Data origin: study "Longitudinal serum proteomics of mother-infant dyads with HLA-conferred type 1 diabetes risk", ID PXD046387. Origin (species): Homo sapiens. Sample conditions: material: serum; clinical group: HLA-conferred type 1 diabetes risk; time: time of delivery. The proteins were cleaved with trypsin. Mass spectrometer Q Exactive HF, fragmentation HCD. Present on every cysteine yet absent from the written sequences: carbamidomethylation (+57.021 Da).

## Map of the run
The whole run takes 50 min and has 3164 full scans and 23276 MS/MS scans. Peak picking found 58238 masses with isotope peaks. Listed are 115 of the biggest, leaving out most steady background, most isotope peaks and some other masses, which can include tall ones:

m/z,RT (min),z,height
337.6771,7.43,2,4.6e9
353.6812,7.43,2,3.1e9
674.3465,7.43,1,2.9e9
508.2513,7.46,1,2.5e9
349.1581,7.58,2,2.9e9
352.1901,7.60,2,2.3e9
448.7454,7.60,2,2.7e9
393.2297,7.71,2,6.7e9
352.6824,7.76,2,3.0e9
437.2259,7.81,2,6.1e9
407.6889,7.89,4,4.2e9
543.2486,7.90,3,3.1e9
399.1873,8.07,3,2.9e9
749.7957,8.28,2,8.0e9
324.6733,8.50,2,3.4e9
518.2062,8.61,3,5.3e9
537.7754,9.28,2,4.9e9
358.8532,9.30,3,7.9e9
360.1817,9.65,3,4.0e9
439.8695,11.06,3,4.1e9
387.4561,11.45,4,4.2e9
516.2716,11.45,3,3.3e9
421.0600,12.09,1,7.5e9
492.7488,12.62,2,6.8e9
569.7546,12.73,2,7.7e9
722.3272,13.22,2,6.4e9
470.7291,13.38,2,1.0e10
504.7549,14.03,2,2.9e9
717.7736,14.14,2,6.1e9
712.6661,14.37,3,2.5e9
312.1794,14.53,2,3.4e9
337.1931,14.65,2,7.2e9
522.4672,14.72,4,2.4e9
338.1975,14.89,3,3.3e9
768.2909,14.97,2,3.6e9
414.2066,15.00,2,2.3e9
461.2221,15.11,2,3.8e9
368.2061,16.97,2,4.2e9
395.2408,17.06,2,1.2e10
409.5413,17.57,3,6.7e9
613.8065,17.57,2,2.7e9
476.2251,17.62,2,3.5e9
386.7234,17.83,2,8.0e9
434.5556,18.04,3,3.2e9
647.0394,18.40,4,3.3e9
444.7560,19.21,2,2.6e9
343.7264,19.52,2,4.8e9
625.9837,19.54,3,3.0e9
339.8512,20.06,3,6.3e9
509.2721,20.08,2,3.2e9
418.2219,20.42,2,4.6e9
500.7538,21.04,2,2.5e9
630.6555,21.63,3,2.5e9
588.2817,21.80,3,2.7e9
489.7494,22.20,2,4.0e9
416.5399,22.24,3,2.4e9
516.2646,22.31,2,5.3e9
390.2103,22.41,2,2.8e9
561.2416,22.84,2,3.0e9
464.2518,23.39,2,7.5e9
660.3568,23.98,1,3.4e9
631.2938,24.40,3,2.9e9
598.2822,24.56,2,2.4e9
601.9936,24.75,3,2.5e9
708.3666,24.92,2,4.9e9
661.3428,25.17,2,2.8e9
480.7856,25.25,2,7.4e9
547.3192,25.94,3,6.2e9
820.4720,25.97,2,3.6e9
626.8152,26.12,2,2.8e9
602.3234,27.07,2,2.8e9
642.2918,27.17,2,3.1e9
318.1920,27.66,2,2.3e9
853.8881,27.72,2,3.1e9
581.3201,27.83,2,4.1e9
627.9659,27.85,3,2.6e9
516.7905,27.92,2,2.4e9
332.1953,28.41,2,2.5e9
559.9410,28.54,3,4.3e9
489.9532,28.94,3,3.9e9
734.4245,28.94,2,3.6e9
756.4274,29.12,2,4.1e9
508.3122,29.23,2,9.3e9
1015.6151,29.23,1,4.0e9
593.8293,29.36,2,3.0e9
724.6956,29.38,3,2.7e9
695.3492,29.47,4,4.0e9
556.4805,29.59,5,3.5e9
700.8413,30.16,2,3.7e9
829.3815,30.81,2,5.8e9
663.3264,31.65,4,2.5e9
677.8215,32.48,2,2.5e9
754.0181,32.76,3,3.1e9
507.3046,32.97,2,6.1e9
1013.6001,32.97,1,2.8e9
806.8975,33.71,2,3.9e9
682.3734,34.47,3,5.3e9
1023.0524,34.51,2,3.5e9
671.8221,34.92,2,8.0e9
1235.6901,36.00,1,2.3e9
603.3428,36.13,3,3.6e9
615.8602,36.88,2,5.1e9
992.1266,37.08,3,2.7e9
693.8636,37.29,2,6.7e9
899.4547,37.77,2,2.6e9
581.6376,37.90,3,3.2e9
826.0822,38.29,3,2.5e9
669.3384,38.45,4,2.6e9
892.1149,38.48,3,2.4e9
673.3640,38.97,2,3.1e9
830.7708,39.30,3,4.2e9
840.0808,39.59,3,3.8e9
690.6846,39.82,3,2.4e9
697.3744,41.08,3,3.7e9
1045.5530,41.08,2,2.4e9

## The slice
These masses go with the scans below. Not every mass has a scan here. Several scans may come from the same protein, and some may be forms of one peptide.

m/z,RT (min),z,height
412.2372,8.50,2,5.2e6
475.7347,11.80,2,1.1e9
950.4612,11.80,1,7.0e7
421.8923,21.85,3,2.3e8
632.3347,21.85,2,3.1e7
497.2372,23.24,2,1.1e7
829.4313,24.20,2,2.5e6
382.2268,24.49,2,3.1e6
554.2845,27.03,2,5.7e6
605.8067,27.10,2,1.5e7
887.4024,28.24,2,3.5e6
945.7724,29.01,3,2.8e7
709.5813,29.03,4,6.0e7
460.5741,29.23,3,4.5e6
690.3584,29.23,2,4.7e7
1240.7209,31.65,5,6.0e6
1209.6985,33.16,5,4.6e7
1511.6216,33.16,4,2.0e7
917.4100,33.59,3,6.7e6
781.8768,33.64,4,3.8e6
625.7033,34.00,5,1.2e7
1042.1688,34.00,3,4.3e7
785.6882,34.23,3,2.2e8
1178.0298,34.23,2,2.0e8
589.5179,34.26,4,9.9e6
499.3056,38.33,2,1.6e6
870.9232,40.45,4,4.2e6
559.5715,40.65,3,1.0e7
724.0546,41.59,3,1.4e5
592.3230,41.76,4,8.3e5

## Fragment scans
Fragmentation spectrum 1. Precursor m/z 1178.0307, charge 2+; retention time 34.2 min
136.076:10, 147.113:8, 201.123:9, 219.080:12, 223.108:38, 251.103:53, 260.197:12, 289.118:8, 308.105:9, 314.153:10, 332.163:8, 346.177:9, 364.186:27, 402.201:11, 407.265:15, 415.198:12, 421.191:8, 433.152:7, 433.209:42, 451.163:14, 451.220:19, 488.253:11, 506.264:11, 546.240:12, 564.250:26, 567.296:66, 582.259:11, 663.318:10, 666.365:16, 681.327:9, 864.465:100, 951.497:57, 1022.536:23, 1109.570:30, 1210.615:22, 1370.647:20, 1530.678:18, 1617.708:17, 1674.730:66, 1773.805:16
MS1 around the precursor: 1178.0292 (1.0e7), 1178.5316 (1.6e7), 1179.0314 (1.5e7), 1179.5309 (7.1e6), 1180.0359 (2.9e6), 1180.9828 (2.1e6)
ID: SYLSMVGSCCTSASPTVCFLK
Estimated probability: 0.99
From: Vitamin D-binding protein (GC, P02774)
Marked peaks:
- 864.465: y7
- 567.296: y4
- 1674.730: y15
- 951.497: y8
- 251.103: b2
- 433.209: b4-H2O
- 223.108: a2
- 1109.570: y10
- 364.186: b3
- 564.250: b5-H2O
- 1022.536: y9
- 1210.615: y11
- 1370.647: y12
- 451.220: b4
- 1530.678: y13
- 1617.708: y14
- 666.365: y5
- 1773.805: y16
- 407.265: y3
- 219.080: int. SM
- 260.197: y2
- 582.259: b5
- 136.076: imm(Y)
- 663.318: b6-H2O
- 314.153: int. LSM-H2O
- 308.105: int. CF
- 201.123: int. LS
- 681.327: b6
- 346.177: b3-H2O
- 421.191: int. CFL
- 147.113: y1
- 332.163: int. LSM

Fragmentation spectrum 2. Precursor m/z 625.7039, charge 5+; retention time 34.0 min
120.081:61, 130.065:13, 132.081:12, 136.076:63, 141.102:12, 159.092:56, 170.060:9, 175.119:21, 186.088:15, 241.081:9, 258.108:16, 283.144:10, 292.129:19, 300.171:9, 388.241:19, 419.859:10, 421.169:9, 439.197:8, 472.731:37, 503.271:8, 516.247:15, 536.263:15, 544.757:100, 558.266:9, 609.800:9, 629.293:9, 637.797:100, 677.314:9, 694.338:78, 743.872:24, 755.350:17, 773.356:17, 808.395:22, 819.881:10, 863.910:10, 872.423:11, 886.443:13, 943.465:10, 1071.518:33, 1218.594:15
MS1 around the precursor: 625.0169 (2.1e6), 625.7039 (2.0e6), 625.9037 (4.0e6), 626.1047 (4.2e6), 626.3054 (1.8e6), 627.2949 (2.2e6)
ID: FSSHVGGTLGQFYQEVLWGSPAASDDGRR
Estimated probability: 0.99
From: Inter-alpha-trypsin inhibitor heavy chain H4 (ITIH4, Q14624)
Marked peaks:
- 544.757: y11++
- 637.797: y12++
- 694.338: y13++
- 136.076: imm(Y)
- 120.081: imm(F)
- 159.092: imm(W)
- 472.731: y9++
- 1071.518: b11
- 743.872: y14++
- 808.395: y15++
- 175.119: y1
- 388.241: y3
- 292.129: int. YQ
- 773.356: b8
- 258.108: int. QE
- 536.263: b11++
- 1218.594: b12
- 186.088: int. GQ
- 516.247: y10++
- 886.443: b9
- 872.423: y16++
- 819.881: b15++
- 943.465: b10
- 863.910: y16-NH3++
- 300.171: int. LW
- 421.169: int. YQE
- 558.266: b5
- 609.800: b12++
- 503.271: y4
- 439.197: int. QFY

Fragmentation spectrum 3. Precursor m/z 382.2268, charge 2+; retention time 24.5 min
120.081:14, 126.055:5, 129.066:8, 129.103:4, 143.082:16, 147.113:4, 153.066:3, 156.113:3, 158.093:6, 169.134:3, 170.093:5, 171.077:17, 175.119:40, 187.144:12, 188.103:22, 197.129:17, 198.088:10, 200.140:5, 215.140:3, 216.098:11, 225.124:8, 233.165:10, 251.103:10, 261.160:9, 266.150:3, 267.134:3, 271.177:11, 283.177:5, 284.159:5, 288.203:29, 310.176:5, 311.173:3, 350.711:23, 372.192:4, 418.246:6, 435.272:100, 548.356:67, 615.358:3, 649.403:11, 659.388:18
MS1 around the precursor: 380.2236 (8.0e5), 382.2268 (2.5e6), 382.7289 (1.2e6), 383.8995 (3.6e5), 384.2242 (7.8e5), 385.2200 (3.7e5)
ID: ASGIFLR
Estimated probability: 0.85
From: F-box only protein 10 (FBXO10, Q9UK96)
Marked peaks:
- 435.272: y3
- 548.356: y4
- 175.119: y1
- 288.203: y2
- 188.103: a3
- 120.081: imm(F)
- 216.098: b3
- 271.177: y2-NH3
- 233.165: int. IF-CO
- 198.088: b3-H2O
- 261.160: int. IF
- 418.246: y3-NH3
- 158.093: y1-NH3
- 311.173: b4-H2O

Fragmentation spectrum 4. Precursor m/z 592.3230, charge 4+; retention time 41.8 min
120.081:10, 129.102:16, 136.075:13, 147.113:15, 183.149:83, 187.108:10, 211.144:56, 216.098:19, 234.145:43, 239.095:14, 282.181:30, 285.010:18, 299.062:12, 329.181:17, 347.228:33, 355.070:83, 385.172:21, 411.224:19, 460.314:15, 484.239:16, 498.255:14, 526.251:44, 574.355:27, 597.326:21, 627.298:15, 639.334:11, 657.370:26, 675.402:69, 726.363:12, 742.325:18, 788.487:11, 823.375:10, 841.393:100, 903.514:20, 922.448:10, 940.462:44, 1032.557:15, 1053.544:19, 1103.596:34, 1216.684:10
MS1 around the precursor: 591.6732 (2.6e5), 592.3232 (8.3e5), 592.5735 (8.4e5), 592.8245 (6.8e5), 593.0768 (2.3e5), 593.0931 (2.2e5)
ID: VPTADLEDVLPLAEDITNILSK
Estimated probability: 0.99
From: Vitamin D-binding protein (GC, P02774)
Marked peaks:
- 841.393: b8
- 183.149: int. LP-CO
- 675.402: y6
- 211.144: int. LP
- 526.251: int. PLAED
- 940.462: b9
- 234.145: y2
- 1103.596: y10
- 347.228: y3
- 282.181: int. PLA
- 574.355: y5
- 657.370: y12++
- 597.326: b6
- 385.172: int. PTAD
- 903.514: y8
- 411.224: int. PLAE
- 1053.544: b10
- 216.098: int. TN
- 329.181: int. ITN
- 484.239: b5
- 129.102: y1-H2O
- 147.113: y1
- 1032.557: y9
- 627.298: int. PTADLE
- 460.314: y4
- 498.255: int. PTADL
- 726.363: b7
- 788.487: y7
- 639.334: int. PLAEDI
- 1216.684: y11
- 922.448: b9-H2O
- 823.375: b8-H2O

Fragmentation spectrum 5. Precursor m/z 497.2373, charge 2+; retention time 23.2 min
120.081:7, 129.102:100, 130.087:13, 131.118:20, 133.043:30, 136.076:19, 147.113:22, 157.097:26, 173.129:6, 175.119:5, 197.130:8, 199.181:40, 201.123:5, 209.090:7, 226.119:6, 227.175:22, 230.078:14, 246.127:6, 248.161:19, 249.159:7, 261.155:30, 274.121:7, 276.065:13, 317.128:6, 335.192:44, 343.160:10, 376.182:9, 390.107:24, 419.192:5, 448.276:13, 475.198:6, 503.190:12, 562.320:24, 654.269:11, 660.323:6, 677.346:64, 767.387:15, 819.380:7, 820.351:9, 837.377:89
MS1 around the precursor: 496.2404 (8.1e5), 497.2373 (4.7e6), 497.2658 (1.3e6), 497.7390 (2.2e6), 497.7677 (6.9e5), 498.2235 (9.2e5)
ID: (+43.01)-LCDNLSTK
Estimated probability: 0.80
From: Vitamin D-binding protein (GC, P02774), if the peptide is right
Marked peaks:
- 129.102: a1
- 837.377: y7
- 677.346: y6
- 335.192: y3
- 133.043: imm(C(cam))
- 157.097: b1
- 562.320: y5
- 390.107: int. CDN
- 147.113: y1
- 248.161: y2
- 230.078: int. DN
- 130.087: y1-NH3
- 276.065: int. CD
- 448.276: y4
- 503.190: int. CDNL
- 343.160: int. DNL
- 820.351: y7-NH3
- 660.323: y6-NH3
- 173.129: int. LS-CO
- 317.128: b2
- 201.123: int. LS
- 419.192: y7++

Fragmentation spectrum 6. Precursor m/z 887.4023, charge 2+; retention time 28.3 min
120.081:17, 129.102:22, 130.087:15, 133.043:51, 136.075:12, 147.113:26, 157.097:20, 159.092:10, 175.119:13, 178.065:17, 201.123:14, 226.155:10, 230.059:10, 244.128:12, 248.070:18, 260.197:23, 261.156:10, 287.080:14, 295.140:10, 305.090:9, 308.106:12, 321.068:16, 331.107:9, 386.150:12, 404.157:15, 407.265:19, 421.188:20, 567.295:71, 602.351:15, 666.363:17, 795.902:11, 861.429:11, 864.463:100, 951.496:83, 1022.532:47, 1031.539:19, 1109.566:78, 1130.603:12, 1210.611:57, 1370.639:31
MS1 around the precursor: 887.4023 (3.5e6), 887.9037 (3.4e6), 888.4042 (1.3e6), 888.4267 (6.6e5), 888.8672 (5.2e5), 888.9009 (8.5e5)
Relative to scan 1, this peptide measures about 581.26 Da lighter. The peaks in common include that scan's y4, y5, y7, y8, y9, y10, y11 and y12.
ID: VGSCCTSASPTVCFLK
Estimated probability: 0.99
From: Vitamin D-binding protein (GC, P02774)
Marked peaks:
- 864.463: y7
- 951.496: y8
- 1109.566: y10
- 567.295: y4
- 1210.611: y11
- 133.043: imm(C(cam))
- 1022.532: y9
- 1370.639: y12
- 147.113: y1
- 260.197: y2
- 129.102: a2
- 421.188: int. CFL
- 157.097: b2
- 407.265: y3
- 248.070: int. SC
- 120.081: imm(F)
- 666.363: y5
- 321.068: int. CC
- 404.157: b4
- 130.087: y1-NH3
- 287.080: int. GSC-H2O
- 201.123: int. TV
- 308.106: int. CF
- 386.150: b4-H2O
- 244.128: b3
- 230.059: int. SC-H2O
- 305.090: int. GSC

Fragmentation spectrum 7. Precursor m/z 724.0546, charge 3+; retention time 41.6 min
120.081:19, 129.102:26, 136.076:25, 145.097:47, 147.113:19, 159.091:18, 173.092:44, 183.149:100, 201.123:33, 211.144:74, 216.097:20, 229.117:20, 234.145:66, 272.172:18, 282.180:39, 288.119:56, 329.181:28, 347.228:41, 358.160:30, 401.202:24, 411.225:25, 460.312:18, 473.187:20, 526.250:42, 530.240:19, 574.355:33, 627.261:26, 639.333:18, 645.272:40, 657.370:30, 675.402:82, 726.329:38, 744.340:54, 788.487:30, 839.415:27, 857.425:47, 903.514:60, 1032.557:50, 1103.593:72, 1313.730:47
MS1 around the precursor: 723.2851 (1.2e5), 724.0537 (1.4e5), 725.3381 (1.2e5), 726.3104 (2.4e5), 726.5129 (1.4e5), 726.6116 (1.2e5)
Against scan 4, the neutral mass is about 196.12 Da lighter. Shared peaks include scan 4's y4, y5, y6, y7, y8, y9, y10 and y12++. Shifted by that mass: that scan's b5 to 288.119 (b3 here), b6 to 401.202 (b4 here), b7 to 530.240 (b5 here), b8 to 645.272 (b6 here), b9 to 744.340 (b7 here).
ID: TADLEDVLPLAEDITNILSK
Estimated probability: 0.99
From: Vitamin D-binding protein (GC, P02774)
Marked peaks:
- 183.149: int. LP-CO
- 675.402: y6
- 211.144: int. LP
- 1103.593: y10
- 234.145: y2
- 903.514: y8
- 288.119: b3
- 744.340: b7
- 1032.557: y9
- 145.097: a2
- 1313.730: y12
- 857.425: b8
- 173.092: b2
- 526.250: int. PLAED
- 347.228: y3
- 645.272: b6
- 282.180: int. PLA
- 726.329: b7-H2O
- 574.355: y5
- 201.123: int. LS
- 358.160: int. DLE
- 788.487: y7
- 657.370: y12++
- 329.181: int. ITN
- 839.415: b8-H2O
- 129.102: y1-H2O
- 627.261: b6-H2O
- 411.225: int. PLAE
- 401.202: b4
- 216.097: int. TN
- 473.187: int. DLED
- 229.117: int. DL
- 147.113: y1
- 530.240: b5
- 639.333: int. PLAEDI
- 460.312: y4

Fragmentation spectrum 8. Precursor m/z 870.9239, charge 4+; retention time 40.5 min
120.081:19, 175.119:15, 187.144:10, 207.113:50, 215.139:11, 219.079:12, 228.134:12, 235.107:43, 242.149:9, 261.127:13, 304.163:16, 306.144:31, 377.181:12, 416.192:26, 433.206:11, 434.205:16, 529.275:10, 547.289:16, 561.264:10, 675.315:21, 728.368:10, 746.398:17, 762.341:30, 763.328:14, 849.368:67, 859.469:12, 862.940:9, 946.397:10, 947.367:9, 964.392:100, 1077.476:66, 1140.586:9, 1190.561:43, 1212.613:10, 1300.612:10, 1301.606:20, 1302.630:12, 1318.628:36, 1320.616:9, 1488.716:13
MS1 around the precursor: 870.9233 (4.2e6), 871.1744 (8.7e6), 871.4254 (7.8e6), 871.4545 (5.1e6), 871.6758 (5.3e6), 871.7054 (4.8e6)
ID: SFAAGIQALGGTNINDAM(+15.99)LMAVQLLDSSNQEER
Estimated probability: 0.55
Alternatives: SFAAGIQALGGTNINDAMLM(+15.99)AVQLLDSSNQEER, 0.45
From: Inter-alpha-trypsin inhibitor heavy chain H4 (ITIH4, Q14624)
Marked peaks (first sequence):
- 964.392: y8
- 849.368: y7
- 1077.476: y9
- 207.113: a2
- 235.107: b2
- 1190.561: y10
- 1318.628: y11
- 306.144: b3
- 762.341: y6
- 416.192: b5-H2O
- 675.315: y5
- 1301.606: y11-NH3
- 120.081: imm(F)
- 746.398: b8
- 434.205: b5
- 547.289: b6
- 304.163: y2
- 175.119: y1
- 261.127: int. M(+15.99)L
- 1488.716: y13
- 377.181: b4
- 228.134: int. NI
- 219.079: int. AM(+15.99)
- 1302.630: y24-H2O++
- 859.469: b9
- 433.206: y3
- 529.275: b6-H2O
- 561.264: y4
- 728.368: b8-H2O
- 1300.612: y11-H2O
- 946.397: y8-H2O
- 242.149: int. IQ
- 947.367: y8-NH3

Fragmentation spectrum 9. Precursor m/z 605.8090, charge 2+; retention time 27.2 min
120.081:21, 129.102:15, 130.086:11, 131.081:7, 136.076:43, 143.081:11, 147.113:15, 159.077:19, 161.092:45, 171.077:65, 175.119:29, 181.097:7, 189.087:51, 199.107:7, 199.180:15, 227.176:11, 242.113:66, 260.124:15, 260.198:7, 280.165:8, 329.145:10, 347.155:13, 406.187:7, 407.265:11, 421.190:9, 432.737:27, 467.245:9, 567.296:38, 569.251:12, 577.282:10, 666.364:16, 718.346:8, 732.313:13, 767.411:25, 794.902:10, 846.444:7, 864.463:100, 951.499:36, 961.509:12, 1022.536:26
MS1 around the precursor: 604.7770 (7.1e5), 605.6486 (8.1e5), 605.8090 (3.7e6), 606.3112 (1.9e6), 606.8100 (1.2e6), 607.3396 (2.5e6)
Compared with scan 6, the neutral mass is about 563.19 Da lighter. The peaks in common include that scan's y1, y2, y3, y4, y5, y7, y8 and y9.
ID: TSASPTVCFLK
Estimated probability: 0.99
From: Vitamin D-binding protein (GC, P02774)
Marked peaks:
- 864.463: y7
- 242.113: b3-H2O
- 171.077: b2-H2O
- 189.087: b2
- 161.092: a2
- 567.296: y4
- 951.499: y8
- 432.737: y7++
- 1022.536: y9
- 767.411: y6
- 120.081: imm(F)
- 159.077: int. SA
- 666.364: y5
- 129.102: y1-H2O
- 260.124: b3
- 147.113: y1
- 347.155: b4
- 407.265: y3
- 130.086: y1-NH3
- 329.145: b4-H2O
- 421.190: int. CFL
- 467.245: y8-H2O++
- 260.198: y2
- 181.097: int. PT-H2O
- 199.107: int. PT
- 131.081: int. SA-CO

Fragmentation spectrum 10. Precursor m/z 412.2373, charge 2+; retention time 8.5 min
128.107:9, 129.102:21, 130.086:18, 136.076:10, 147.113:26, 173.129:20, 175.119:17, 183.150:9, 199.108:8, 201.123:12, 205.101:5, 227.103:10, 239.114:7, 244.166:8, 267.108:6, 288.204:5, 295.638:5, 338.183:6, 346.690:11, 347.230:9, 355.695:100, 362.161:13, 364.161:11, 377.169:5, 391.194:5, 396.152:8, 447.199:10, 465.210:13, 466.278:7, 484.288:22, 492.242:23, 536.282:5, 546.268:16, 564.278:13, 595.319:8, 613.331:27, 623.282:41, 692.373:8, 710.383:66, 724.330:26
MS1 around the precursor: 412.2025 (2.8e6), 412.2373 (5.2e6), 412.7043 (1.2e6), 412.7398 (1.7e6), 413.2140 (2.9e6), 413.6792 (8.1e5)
ID: LPEHTVK
Estimated probability: 0.99
From: Vitamin D-binding protein (GC, P02774)
Marked peaks:
- 355.695: y6++
- 710.383: y6
- 613.331: y5
- 147.113: y1
- 484.288: y4
- 129.102: y1-H2O
- 173.129: int. TV-CO
- 130.086: y1-NH3
- 465.210: int. PEHT
- 564.278: int. PEHTV
- 201.123: int. TV
- 346.690: y6-H2O++
- 364.161: int. PEH
- 227.103: int. PE
- 183.150: a2
- 347.230: y3
- 199.108: int. PE-CO
- 692.373: y6-H2O
- 595.319: y5-H2O
- 239.114: int. HT
- 466.278: y4-H2O
- 338.183: int. HTV
- 267.108: int. EH

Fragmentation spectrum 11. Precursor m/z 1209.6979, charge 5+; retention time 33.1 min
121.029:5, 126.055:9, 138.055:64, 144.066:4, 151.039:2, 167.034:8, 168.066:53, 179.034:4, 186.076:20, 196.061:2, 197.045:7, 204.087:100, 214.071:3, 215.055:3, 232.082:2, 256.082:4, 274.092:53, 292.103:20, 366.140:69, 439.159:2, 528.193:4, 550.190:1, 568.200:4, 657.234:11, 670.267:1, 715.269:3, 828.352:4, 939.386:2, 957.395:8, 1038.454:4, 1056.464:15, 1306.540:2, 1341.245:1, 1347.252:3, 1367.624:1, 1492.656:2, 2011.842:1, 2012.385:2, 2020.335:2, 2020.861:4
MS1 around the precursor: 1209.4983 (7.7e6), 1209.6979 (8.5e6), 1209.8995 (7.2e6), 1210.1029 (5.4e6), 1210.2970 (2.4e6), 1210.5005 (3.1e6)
ID: none found

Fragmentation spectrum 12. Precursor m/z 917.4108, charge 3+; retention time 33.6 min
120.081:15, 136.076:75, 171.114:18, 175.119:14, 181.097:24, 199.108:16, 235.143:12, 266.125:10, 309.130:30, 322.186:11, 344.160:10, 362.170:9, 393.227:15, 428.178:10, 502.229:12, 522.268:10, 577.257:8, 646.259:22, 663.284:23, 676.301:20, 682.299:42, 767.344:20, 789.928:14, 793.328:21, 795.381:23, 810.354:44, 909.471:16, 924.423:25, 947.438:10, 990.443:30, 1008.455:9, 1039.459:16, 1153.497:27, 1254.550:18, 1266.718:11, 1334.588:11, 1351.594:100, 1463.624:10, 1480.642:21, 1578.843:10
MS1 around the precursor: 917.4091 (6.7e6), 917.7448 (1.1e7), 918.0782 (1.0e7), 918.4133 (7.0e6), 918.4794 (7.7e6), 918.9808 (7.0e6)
ID: (+43.01)-HQPQEFPTYVEPTNDEICEAFR
Estimated probability: 0.90
From: Vitamin D-binding protein (GC, P02774)
Marked peaks:
- 1351.594: y11
- 136.076: imm(Y)
- 810.354: b6
- 682.299: y5
- 990.443: b8-H2O
- 309.130: b2
- 1153.497: y9
- 924.423: y7
- 181.097: int. PT-H2O
- 663.284: b5
- 795.381: y6
- 646.259: b5-NH3
- 1480.642: y12
- 793.328: b6-NH3
- 676.301: y11++
- 171.114: int. PT-CO
- 1254.550: y10
- 1039.459: y8
- 199.108: int. PT
- 393.227: y3
- 120.081: imm(F)
- 175.119: y1
- 502.229: int. PQEF
- 322.186: y2
- 344.160: int. PTY-H2O
- 522.268: y4
- 428.178: int. PTND
- 1463.624: y12-NH3
- 1008.455: b8
- 362.170: int. PTY
- 577.257: y9++

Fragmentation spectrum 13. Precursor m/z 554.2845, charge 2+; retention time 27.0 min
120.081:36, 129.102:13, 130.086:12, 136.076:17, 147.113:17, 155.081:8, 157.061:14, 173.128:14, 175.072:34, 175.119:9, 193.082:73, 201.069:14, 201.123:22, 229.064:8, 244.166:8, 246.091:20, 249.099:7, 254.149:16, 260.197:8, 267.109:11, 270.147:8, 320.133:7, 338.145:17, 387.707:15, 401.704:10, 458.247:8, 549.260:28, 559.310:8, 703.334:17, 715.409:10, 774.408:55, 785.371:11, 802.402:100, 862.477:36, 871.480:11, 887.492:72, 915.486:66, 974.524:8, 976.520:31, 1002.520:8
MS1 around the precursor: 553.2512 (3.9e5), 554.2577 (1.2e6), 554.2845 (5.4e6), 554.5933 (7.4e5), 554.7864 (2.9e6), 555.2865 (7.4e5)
ID: MNFRPGVLSS
Estimated probability: 0.99
From: Inter-alpha-trypsin inhibitor heavy chain H4 (ITIH4, Q14624)
Marked peaks:
- 802.402: b7
- 193.082: y2
- 887.492: a8
- 915.486: b8
- 774.408: a7
- 120.081: imm(F)
- 862.477: y8
- 175.072: y2-H2O
- 976.520: y9
- 549.260: b4
- 201.123: int. LS
- 246.091: b2
- 703.334: b6
- 254.149: int. PGV
- 173.128: int. LS-CO
- 785.371: b7-NH3
- 401.704: b7++
- 715.409: y7
- 229.064: b2-NH3
- 155.081: int. PG
- 458.247: b8++
- 559.310: y6
- 974.524: a9
- 1002.520: b9

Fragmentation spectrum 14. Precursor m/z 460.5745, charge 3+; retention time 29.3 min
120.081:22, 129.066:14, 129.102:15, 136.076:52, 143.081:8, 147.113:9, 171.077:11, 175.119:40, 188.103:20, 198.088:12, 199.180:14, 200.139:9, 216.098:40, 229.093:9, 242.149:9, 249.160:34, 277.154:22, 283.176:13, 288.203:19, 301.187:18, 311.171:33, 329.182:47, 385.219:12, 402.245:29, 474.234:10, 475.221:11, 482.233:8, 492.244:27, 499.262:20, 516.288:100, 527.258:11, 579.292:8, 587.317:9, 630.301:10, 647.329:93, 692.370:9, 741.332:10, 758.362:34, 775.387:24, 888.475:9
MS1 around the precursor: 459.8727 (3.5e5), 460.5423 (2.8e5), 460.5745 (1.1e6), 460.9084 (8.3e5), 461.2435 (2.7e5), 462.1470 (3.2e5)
ID: NTLYLQMNNLR
Estimated probability: 0.99
From: Probable non-functional immunoglobulin heavy variable 3-38 (IGHV3-38, A0A0C4DH36)
Marked peaks:
- 516.288: y4
- 647.329: y5
- 136.076: imm(Y)
- 329.182: b3
- 216.098: b2
- 175.119: y1
- 249.160: int. LY-CO
- 758.362: y6-NH3
- 311.171: b3-H2O
- 402.245: y3
- 492.244: b4
- 775.387: y6
- 277.154: int. LY
- 188.103: a2
- 499.262: y4-NH3
- 288.203: y2
- 301.187: a3
- 198.088: b2-H2O
- 385.219: y3-NH3
- 475.221: b4-NH3
- 474.234: b4-H2O
- 630.301: y5-NH3
- 888.475: y7
- 242.149: int. LQ
- 229.093: int. NN
- 587.317: b5-H2O

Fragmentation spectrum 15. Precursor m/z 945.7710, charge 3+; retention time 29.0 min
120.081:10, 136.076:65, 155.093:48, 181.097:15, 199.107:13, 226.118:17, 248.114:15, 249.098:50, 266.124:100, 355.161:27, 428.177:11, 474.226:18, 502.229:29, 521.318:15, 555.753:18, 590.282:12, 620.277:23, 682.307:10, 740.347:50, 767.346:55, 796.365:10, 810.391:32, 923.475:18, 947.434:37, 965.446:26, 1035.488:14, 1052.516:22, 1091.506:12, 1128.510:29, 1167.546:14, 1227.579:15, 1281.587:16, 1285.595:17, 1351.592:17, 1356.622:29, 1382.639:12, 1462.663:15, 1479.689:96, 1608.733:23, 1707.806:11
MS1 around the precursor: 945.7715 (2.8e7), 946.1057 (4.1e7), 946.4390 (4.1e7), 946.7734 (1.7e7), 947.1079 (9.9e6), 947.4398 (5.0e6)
ID: HQPQEFPTYVEPTNDEICEAFRK
Estimated probability: 0.99
From: Vitamin D-binding protein (GC, P02774)
Marked peaks:
- 266.124: b2
- 1479.689: y12
- 136.076: imm(Y)
- 767.346: b6
- 740.347: y12++
- 249.098: b2-NH3
- 947.434: b8-H2O
- 810.391: y6
- 1128.510: b9
- 1356.622: b11
- 502.229: int. PQEF
- 355.161: int. PQE
- 965.446: b8
- 1608.733: y13
- 620.277: b5
- 1052.516: y8
- 923.475: y7
- 555.753: b9-H2O++
- 474.226: b8-H2O++
- 226.118: int. QP
- 1285.595: y21++
- 1281.587: y10
- 1462.663: y12-NH3
- 1227.579: b10
- 181.097: int. PT-H2O
- 521.318: y4
- 248.114: b2-H2O
- 1035.488: y8-NH3
- 1167.546: y9
- 199.107: int. PT
- 590.282: int. PTYVE
- 1382.639: y11
- 428.177: int. PTND
- 1707.806: y14
- 120.081: imm(F)

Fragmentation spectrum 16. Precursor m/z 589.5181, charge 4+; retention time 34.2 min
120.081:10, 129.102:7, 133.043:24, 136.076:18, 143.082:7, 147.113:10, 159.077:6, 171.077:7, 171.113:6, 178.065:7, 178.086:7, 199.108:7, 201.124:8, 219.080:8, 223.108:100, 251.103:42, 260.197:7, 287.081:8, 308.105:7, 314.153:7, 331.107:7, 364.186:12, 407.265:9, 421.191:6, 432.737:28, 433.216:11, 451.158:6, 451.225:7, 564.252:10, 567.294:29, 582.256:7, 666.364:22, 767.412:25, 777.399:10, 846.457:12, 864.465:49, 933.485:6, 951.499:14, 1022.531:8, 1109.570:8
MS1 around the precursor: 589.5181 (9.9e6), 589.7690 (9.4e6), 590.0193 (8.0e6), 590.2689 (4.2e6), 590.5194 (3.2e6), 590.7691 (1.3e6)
The same neutral mass as scan 1, in a different charge state and at about the same time. Shared peaks include that scan's y2, y3, y4, y5, y7, y8, y9 and y10.
ID: SYLSMVGSCCTSASPTVCFLK
Estimated probability: 0.99
From: Vitamin D-binding protein (GC, P02774)
Marked peaks:
- 223.108: a2
- 864.465: y7
- 251.103: b2
- 567.294: y4
- 432.737: y7++
- 767.412: y6
- 133.043: imm(C(cam))
- 666.364: y5
- 136.076: imm(Y)
- 951.499: y8
- 364.186: b3
- 846.457: y7-H2O
- 147.113: y1
- 120.081: imm(F)
- 564.252: b5-H2O
- 407.265: y3
- 219.080: int. SM
- 1022.531: y9
- 1109.570: y10
- 201.124: int. LS
- 199.108: int. PT
- 260.197: y2
- 308.105: int. CF
- 129.102: y1-H2O
- 582.256: b5
- 171.113: int. PT-CO
- 421.191: int. CFL
- 933.485: y8-H2O
- 159.077: int. SA

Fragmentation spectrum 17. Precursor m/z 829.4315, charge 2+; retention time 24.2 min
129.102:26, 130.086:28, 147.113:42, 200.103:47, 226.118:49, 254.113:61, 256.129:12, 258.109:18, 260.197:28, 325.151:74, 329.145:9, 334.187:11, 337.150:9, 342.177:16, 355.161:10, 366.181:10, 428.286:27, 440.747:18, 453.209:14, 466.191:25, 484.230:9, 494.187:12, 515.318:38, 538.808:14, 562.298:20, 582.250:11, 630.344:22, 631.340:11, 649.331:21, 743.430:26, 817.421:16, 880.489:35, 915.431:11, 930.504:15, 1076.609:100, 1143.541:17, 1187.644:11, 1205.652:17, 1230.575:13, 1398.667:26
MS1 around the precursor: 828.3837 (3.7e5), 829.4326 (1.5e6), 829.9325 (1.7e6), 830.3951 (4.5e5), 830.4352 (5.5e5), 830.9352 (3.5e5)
ID: N(-17.03)GVAQEPVHLDSPAIK
Estimated probability: 0.70
From: Alpha-1B-glycoprotein (A1BG, P04217), if the peptide is right
Marked peaks:
- 1076.609: y10
- 325.151: b4
- 254.113: b3
- 226.118: a3
- 200.103: int. AQ
- 147.113: y1
- 515.318: y5
- 880.489: y8
- 260.197: y2
- 130.086: y1-NH3
- 428.286: y4
- 129.102: y1-H2O
- 743.430: y7
- 1398.667: b14
- 630.344: y6
- 649.331: int. PVHLDS
- 562.298: int. PVHLD
- 258.109: int. QE
- 440.747: y8++
- 1143.541: b11
- 1205.652: y11
- 538.808: y10++
- 453.209: b5
- 1230.575: b12
- 256.129: int. SPA
- 582.250: b6
- 334.187: int. PVH
- 1187.644: y11-H2O
- 915.431: b9
- 355.161: int. QEP
- 337.150: int. QEP-H2O
- 329.145: int. AQE

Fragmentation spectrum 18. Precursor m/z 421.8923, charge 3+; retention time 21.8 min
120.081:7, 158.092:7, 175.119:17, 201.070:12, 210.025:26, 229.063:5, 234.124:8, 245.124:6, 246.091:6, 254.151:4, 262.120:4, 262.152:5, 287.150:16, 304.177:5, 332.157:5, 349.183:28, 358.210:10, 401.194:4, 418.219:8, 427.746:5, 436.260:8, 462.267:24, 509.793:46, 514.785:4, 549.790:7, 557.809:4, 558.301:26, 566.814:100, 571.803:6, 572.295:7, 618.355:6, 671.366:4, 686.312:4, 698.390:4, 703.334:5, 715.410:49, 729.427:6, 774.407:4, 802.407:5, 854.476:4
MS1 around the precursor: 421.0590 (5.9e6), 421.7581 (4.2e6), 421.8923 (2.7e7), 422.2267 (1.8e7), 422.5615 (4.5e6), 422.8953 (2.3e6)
Compared with scan 13, the neutral mass is about 156.10 Da heavier. The peaks in common include that scan's b2, b6 and b7. Shifted by that mass: scan 13's y2 to 349.183 (y3 here), y6 to 715.410 (y7 here).
ID: MNFRPGVLSSR
Estimated probability: 0.99
From: Inter-alpha-trypsin inhibitor heavy chain H4 (ITIH4, Q14624)
Marked peaks:
- 566.814: y10++
- 715.410: y7
- 509.793: y9++
- 349.183: y3
- 558.301: y10-NH3++
- 462.267: y4
- 175.119: y1
- 358.210: y7++
- 418.219: int. NFR
- 234.124: int. NF-CO
- 436.260: y8++
- 120.081: imm(F)
- 158.092: y1-NH3
- 245.124: y2-NH3
- 618.355: y6
- 246.091: b2
- 427.746: y8-NH3++
- 229.063: b2-NH3
- 703.334: b6
- 262.152: y2
- 304.177: int. FR
- 802.407: b7
- 332.157: y3-NH3
- 686.312: b6-NH3
- 774.407: a7
- 557.809: y10-H2O++
- 254.151: int. PGV
- 854.476: y8-NH3
- 262.120: int. NF

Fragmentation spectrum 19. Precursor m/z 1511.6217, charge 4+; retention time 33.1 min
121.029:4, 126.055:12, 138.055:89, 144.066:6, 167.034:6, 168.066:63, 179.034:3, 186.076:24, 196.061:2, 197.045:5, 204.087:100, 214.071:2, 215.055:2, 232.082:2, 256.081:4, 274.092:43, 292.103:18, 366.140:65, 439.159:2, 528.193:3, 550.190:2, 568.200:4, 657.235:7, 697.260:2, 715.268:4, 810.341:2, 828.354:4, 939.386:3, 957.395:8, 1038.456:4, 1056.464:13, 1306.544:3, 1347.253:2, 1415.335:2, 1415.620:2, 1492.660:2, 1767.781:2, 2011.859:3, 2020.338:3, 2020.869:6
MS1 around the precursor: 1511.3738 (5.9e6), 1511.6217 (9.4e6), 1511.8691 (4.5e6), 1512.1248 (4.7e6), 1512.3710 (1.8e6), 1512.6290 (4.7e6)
ID: unassigned

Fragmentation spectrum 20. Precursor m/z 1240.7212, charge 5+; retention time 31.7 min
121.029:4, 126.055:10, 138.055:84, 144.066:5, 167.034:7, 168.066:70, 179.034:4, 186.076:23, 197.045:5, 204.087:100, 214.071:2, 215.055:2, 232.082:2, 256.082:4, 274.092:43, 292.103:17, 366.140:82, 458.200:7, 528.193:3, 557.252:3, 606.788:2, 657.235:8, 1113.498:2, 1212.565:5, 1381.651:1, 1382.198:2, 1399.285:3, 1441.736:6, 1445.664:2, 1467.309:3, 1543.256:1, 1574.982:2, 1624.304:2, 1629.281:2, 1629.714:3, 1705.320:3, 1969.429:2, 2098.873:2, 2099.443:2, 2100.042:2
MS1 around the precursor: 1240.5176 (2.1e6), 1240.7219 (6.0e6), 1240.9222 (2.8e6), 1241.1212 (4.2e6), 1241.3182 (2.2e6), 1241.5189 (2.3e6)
ID: unknown

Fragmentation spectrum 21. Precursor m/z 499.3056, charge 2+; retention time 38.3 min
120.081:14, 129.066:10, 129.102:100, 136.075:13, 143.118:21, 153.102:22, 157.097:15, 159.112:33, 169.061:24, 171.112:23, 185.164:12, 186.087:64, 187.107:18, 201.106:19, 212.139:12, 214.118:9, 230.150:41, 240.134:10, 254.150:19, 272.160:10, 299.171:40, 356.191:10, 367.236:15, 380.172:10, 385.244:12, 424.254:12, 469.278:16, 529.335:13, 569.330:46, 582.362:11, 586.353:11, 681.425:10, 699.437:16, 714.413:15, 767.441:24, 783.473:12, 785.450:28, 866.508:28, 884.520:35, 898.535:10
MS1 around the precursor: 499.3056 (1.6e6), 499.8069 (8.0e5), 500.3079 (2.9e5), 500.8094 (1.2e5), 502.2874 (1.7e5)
ID: QGLVIGSKPV
Estimated probability: 0.50
From: Intraflagellar transport protein 81 homolog (IFT81, Q8WYA0), if the peptide is right
Marked peaks:
- 186.087: b2
- 299.171: b3
- 169.061: b2-NH3
- 469.278: y5-H2O
- 699.437: y7
- 783.473: b8
- 582.362: y6-H2O
- 681.425: y7-H2O

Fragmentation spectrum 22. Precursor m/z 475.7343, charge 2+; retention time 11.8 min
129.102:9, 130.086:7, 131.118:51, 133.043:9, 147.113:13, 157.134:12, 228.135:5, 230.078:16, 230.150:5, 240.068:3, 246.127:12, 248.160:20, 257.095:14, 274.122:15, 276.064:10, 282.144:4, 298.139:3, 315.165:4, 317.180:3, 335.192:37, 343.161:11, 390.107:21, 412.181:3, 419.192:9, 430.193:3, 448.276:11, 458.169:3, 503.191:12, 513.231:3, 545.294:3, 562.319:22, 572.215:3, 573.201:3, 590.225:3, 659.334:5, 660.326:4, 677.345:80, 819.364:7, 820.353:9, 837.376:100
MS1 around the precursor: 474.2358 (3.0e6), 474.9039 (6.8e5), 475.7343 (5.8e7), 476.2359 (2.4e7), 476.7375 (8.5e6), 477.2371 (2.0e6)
ID: LCDNLSTK
Estimated probability: 0.99
From: Vitamin D-binding protein (GC, P02774)
Marked peaks:
- 837.376: y7
- 677.345: y6
- 335.192: y3
- 562.319: y5
- 390.107: int. CDN
- 248.160: y2
- 230.078: int. DN
- 274.122: b2
- 147.113: y1
- 246.127: a2
- 503.191: b4
- 448.276: y4
- 343.161: int. DNL
- 276.064: int. CD
- 129.102: y1-H2O
- 820.353: y7-NH3
- 419.192: y7++
- 133.043: imm(C(cam))
- 130.086: y1-NH3
- 819.364: y7-H2O
- 659.334: y6-H2O
- 228.135: int. NL
- 230.150: y2-H2O
- 315.165: int. NLS
- 660.326: y6-NH3
- 317.180: y3-H2O
- 430.193: int. DNLS
- 545.294: y5-NH3

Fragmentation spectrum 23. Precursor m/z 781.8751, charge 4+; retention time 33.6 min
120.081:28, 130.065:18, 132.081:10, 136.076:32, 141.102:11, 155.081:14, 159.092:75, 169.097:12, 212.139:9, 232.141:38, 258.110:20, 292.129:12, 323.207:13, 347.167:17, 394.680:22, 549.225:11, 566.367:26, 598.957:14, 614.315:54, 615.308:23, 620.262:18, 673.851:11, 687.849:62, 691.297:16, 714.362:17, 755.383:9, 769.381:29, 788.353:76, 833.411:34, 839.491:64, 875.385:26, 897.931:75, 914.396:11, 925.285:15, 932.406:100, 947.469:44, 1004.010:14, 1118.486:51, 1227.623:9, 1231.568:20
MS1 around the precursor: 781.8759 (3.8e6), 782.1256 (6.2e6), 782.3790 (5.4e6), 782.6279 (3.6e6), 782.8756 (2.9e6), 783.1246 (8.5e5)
ID: RFSSHVGGTLGQFYQEVLWGSPAASDDGR
Estimated probability: 0.99
From: Inter-alpha-trypsin inhibitor heavy chain H4 (ITIH4, Q14624)
Marked peaks:
- 932.406: y10
- 788.353: y8
- 897.931: b16++
- 159.092: imm(W)
- 687.849: b13++
- 614.315: b12++
- 1118.486: y11
- 947.469: b17++
- 232.141: y2
- 833.411: b15++
- 136.076: imm(Y)
- 769.381: b14++
- 120.081: imm(F)
- 875.385: y9
- 394.680: y8++
- 1231.568: y12
- 258.110: int. QE
- 620.262: y6
- 714.362: b6
- 347.167: y3
- 691.297: y7
- 598.957: b16+++
- 1004.010: b18++
- 169.097: int. PA
- 292.129: int. YQ
- 549.225: y5
- 914.396: y10-H2O
- 141.102: int. PA-CO
- 1227.623: b12

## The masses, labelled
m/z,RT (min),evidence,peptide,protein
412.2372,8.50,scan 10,LPEHTVK,GC
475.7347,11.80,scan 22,LCDNLSTK,GC
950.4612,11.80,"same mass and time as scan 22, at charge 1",LCDNLSTK,GC
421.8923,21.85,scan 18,MNFRPGVLSSR,ITIH4
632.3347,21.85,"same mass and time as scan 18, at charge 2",MNFRPGVLSSR,ITIH4
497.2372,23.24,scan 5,(+43.01)-LCDNLSTK (uncertain),"GC, if the peptide is right"
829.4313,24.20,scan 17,N(-17.03)GVAQEPVHLDSPAIK (uncertain),"A1BG, if the peptide is right"
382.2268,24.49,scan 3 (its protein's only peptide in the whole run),ASGIFLR,FBXO10 (rests on one peptide)
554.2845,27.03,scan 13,MNFRPGVLSS,ITIH4
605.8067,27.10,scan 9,TSASPTVCFLK,GC
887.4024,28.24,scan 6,VGSCCTSASPTVCFLK,GC
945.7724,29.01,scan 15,HQPQEFPTYVEPTNDEICEAFRK,GC
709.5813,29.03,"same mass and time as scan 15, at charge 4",HQPQEFPTYVEPTNDEICEAFRK,GC
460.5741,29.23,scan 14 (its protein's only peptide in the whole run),NTLYLQMNNLR,IGHV3-38 (rests on one peptide)
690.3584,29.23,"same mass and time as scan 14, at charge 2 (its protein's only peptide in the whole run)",NTLYLQMNNLR,IGHV3-38 (rests on one peptide)
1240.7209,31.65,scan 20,unknown,-
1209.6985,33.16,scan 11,unknown,-
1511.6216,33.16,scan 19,unknown,-
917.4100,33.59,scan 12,(+43.01)-HQPQEFPTYVEPTNDEICEAFR,GC
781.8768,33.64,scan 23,RFSSHVGGTLGQFYQEVLWGSPAASDDGR,ITIH4
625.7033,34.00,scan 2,FSSHVGGTLGQFYQEVLWGSPAASDDGRR,ITIH4
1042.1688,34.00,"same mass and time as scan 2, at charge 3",FSSHVGGTLGQFYQEVLWGSPAASDDGRR,ITIH4
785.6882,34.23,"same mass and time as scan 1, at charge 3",SYLSMVGSCCTSASPTVCFLK,GC
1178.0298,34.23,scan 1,SYLSMVGSCCTSASPTVCFLK,GC
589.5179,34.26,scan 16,SYLSMVGSCCTSASPTVCFLK,GC
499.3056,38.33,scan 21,QGLVIGSKPV (only a guess),"IFT81, if the peptide is right"
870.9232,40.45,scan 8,SFAAGIQALGGTNINDAM(+15.99)LMAVQLLDSSNQEER (site uncertain),ITIH4
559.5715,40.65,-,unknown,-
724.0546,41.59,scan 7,TADLEDVLPLAEDITNILSK,GC
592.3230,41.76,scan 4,VPTADLEDVLPLAEDITNILSK,GC

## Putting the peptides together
- Scans 1, 4, 6, 7, 9, 10, 12, 15, 16 and 22: 9 peptides of Vitamin D-binding protein (GC, P02774). These scans cover residues 128-150, 181-201, 243-264 and 278-292 of its 474 residues. Scan 5 may belong here too.
- Scans 2, 8, 13, 18 and 23: 5 peptides of Inter-alpha-trypsin inhibitor heavy chain H4 (ITIH4, Q14624). These scans cover residues 339-371, 658-668 and 866-895 of its 930 residues.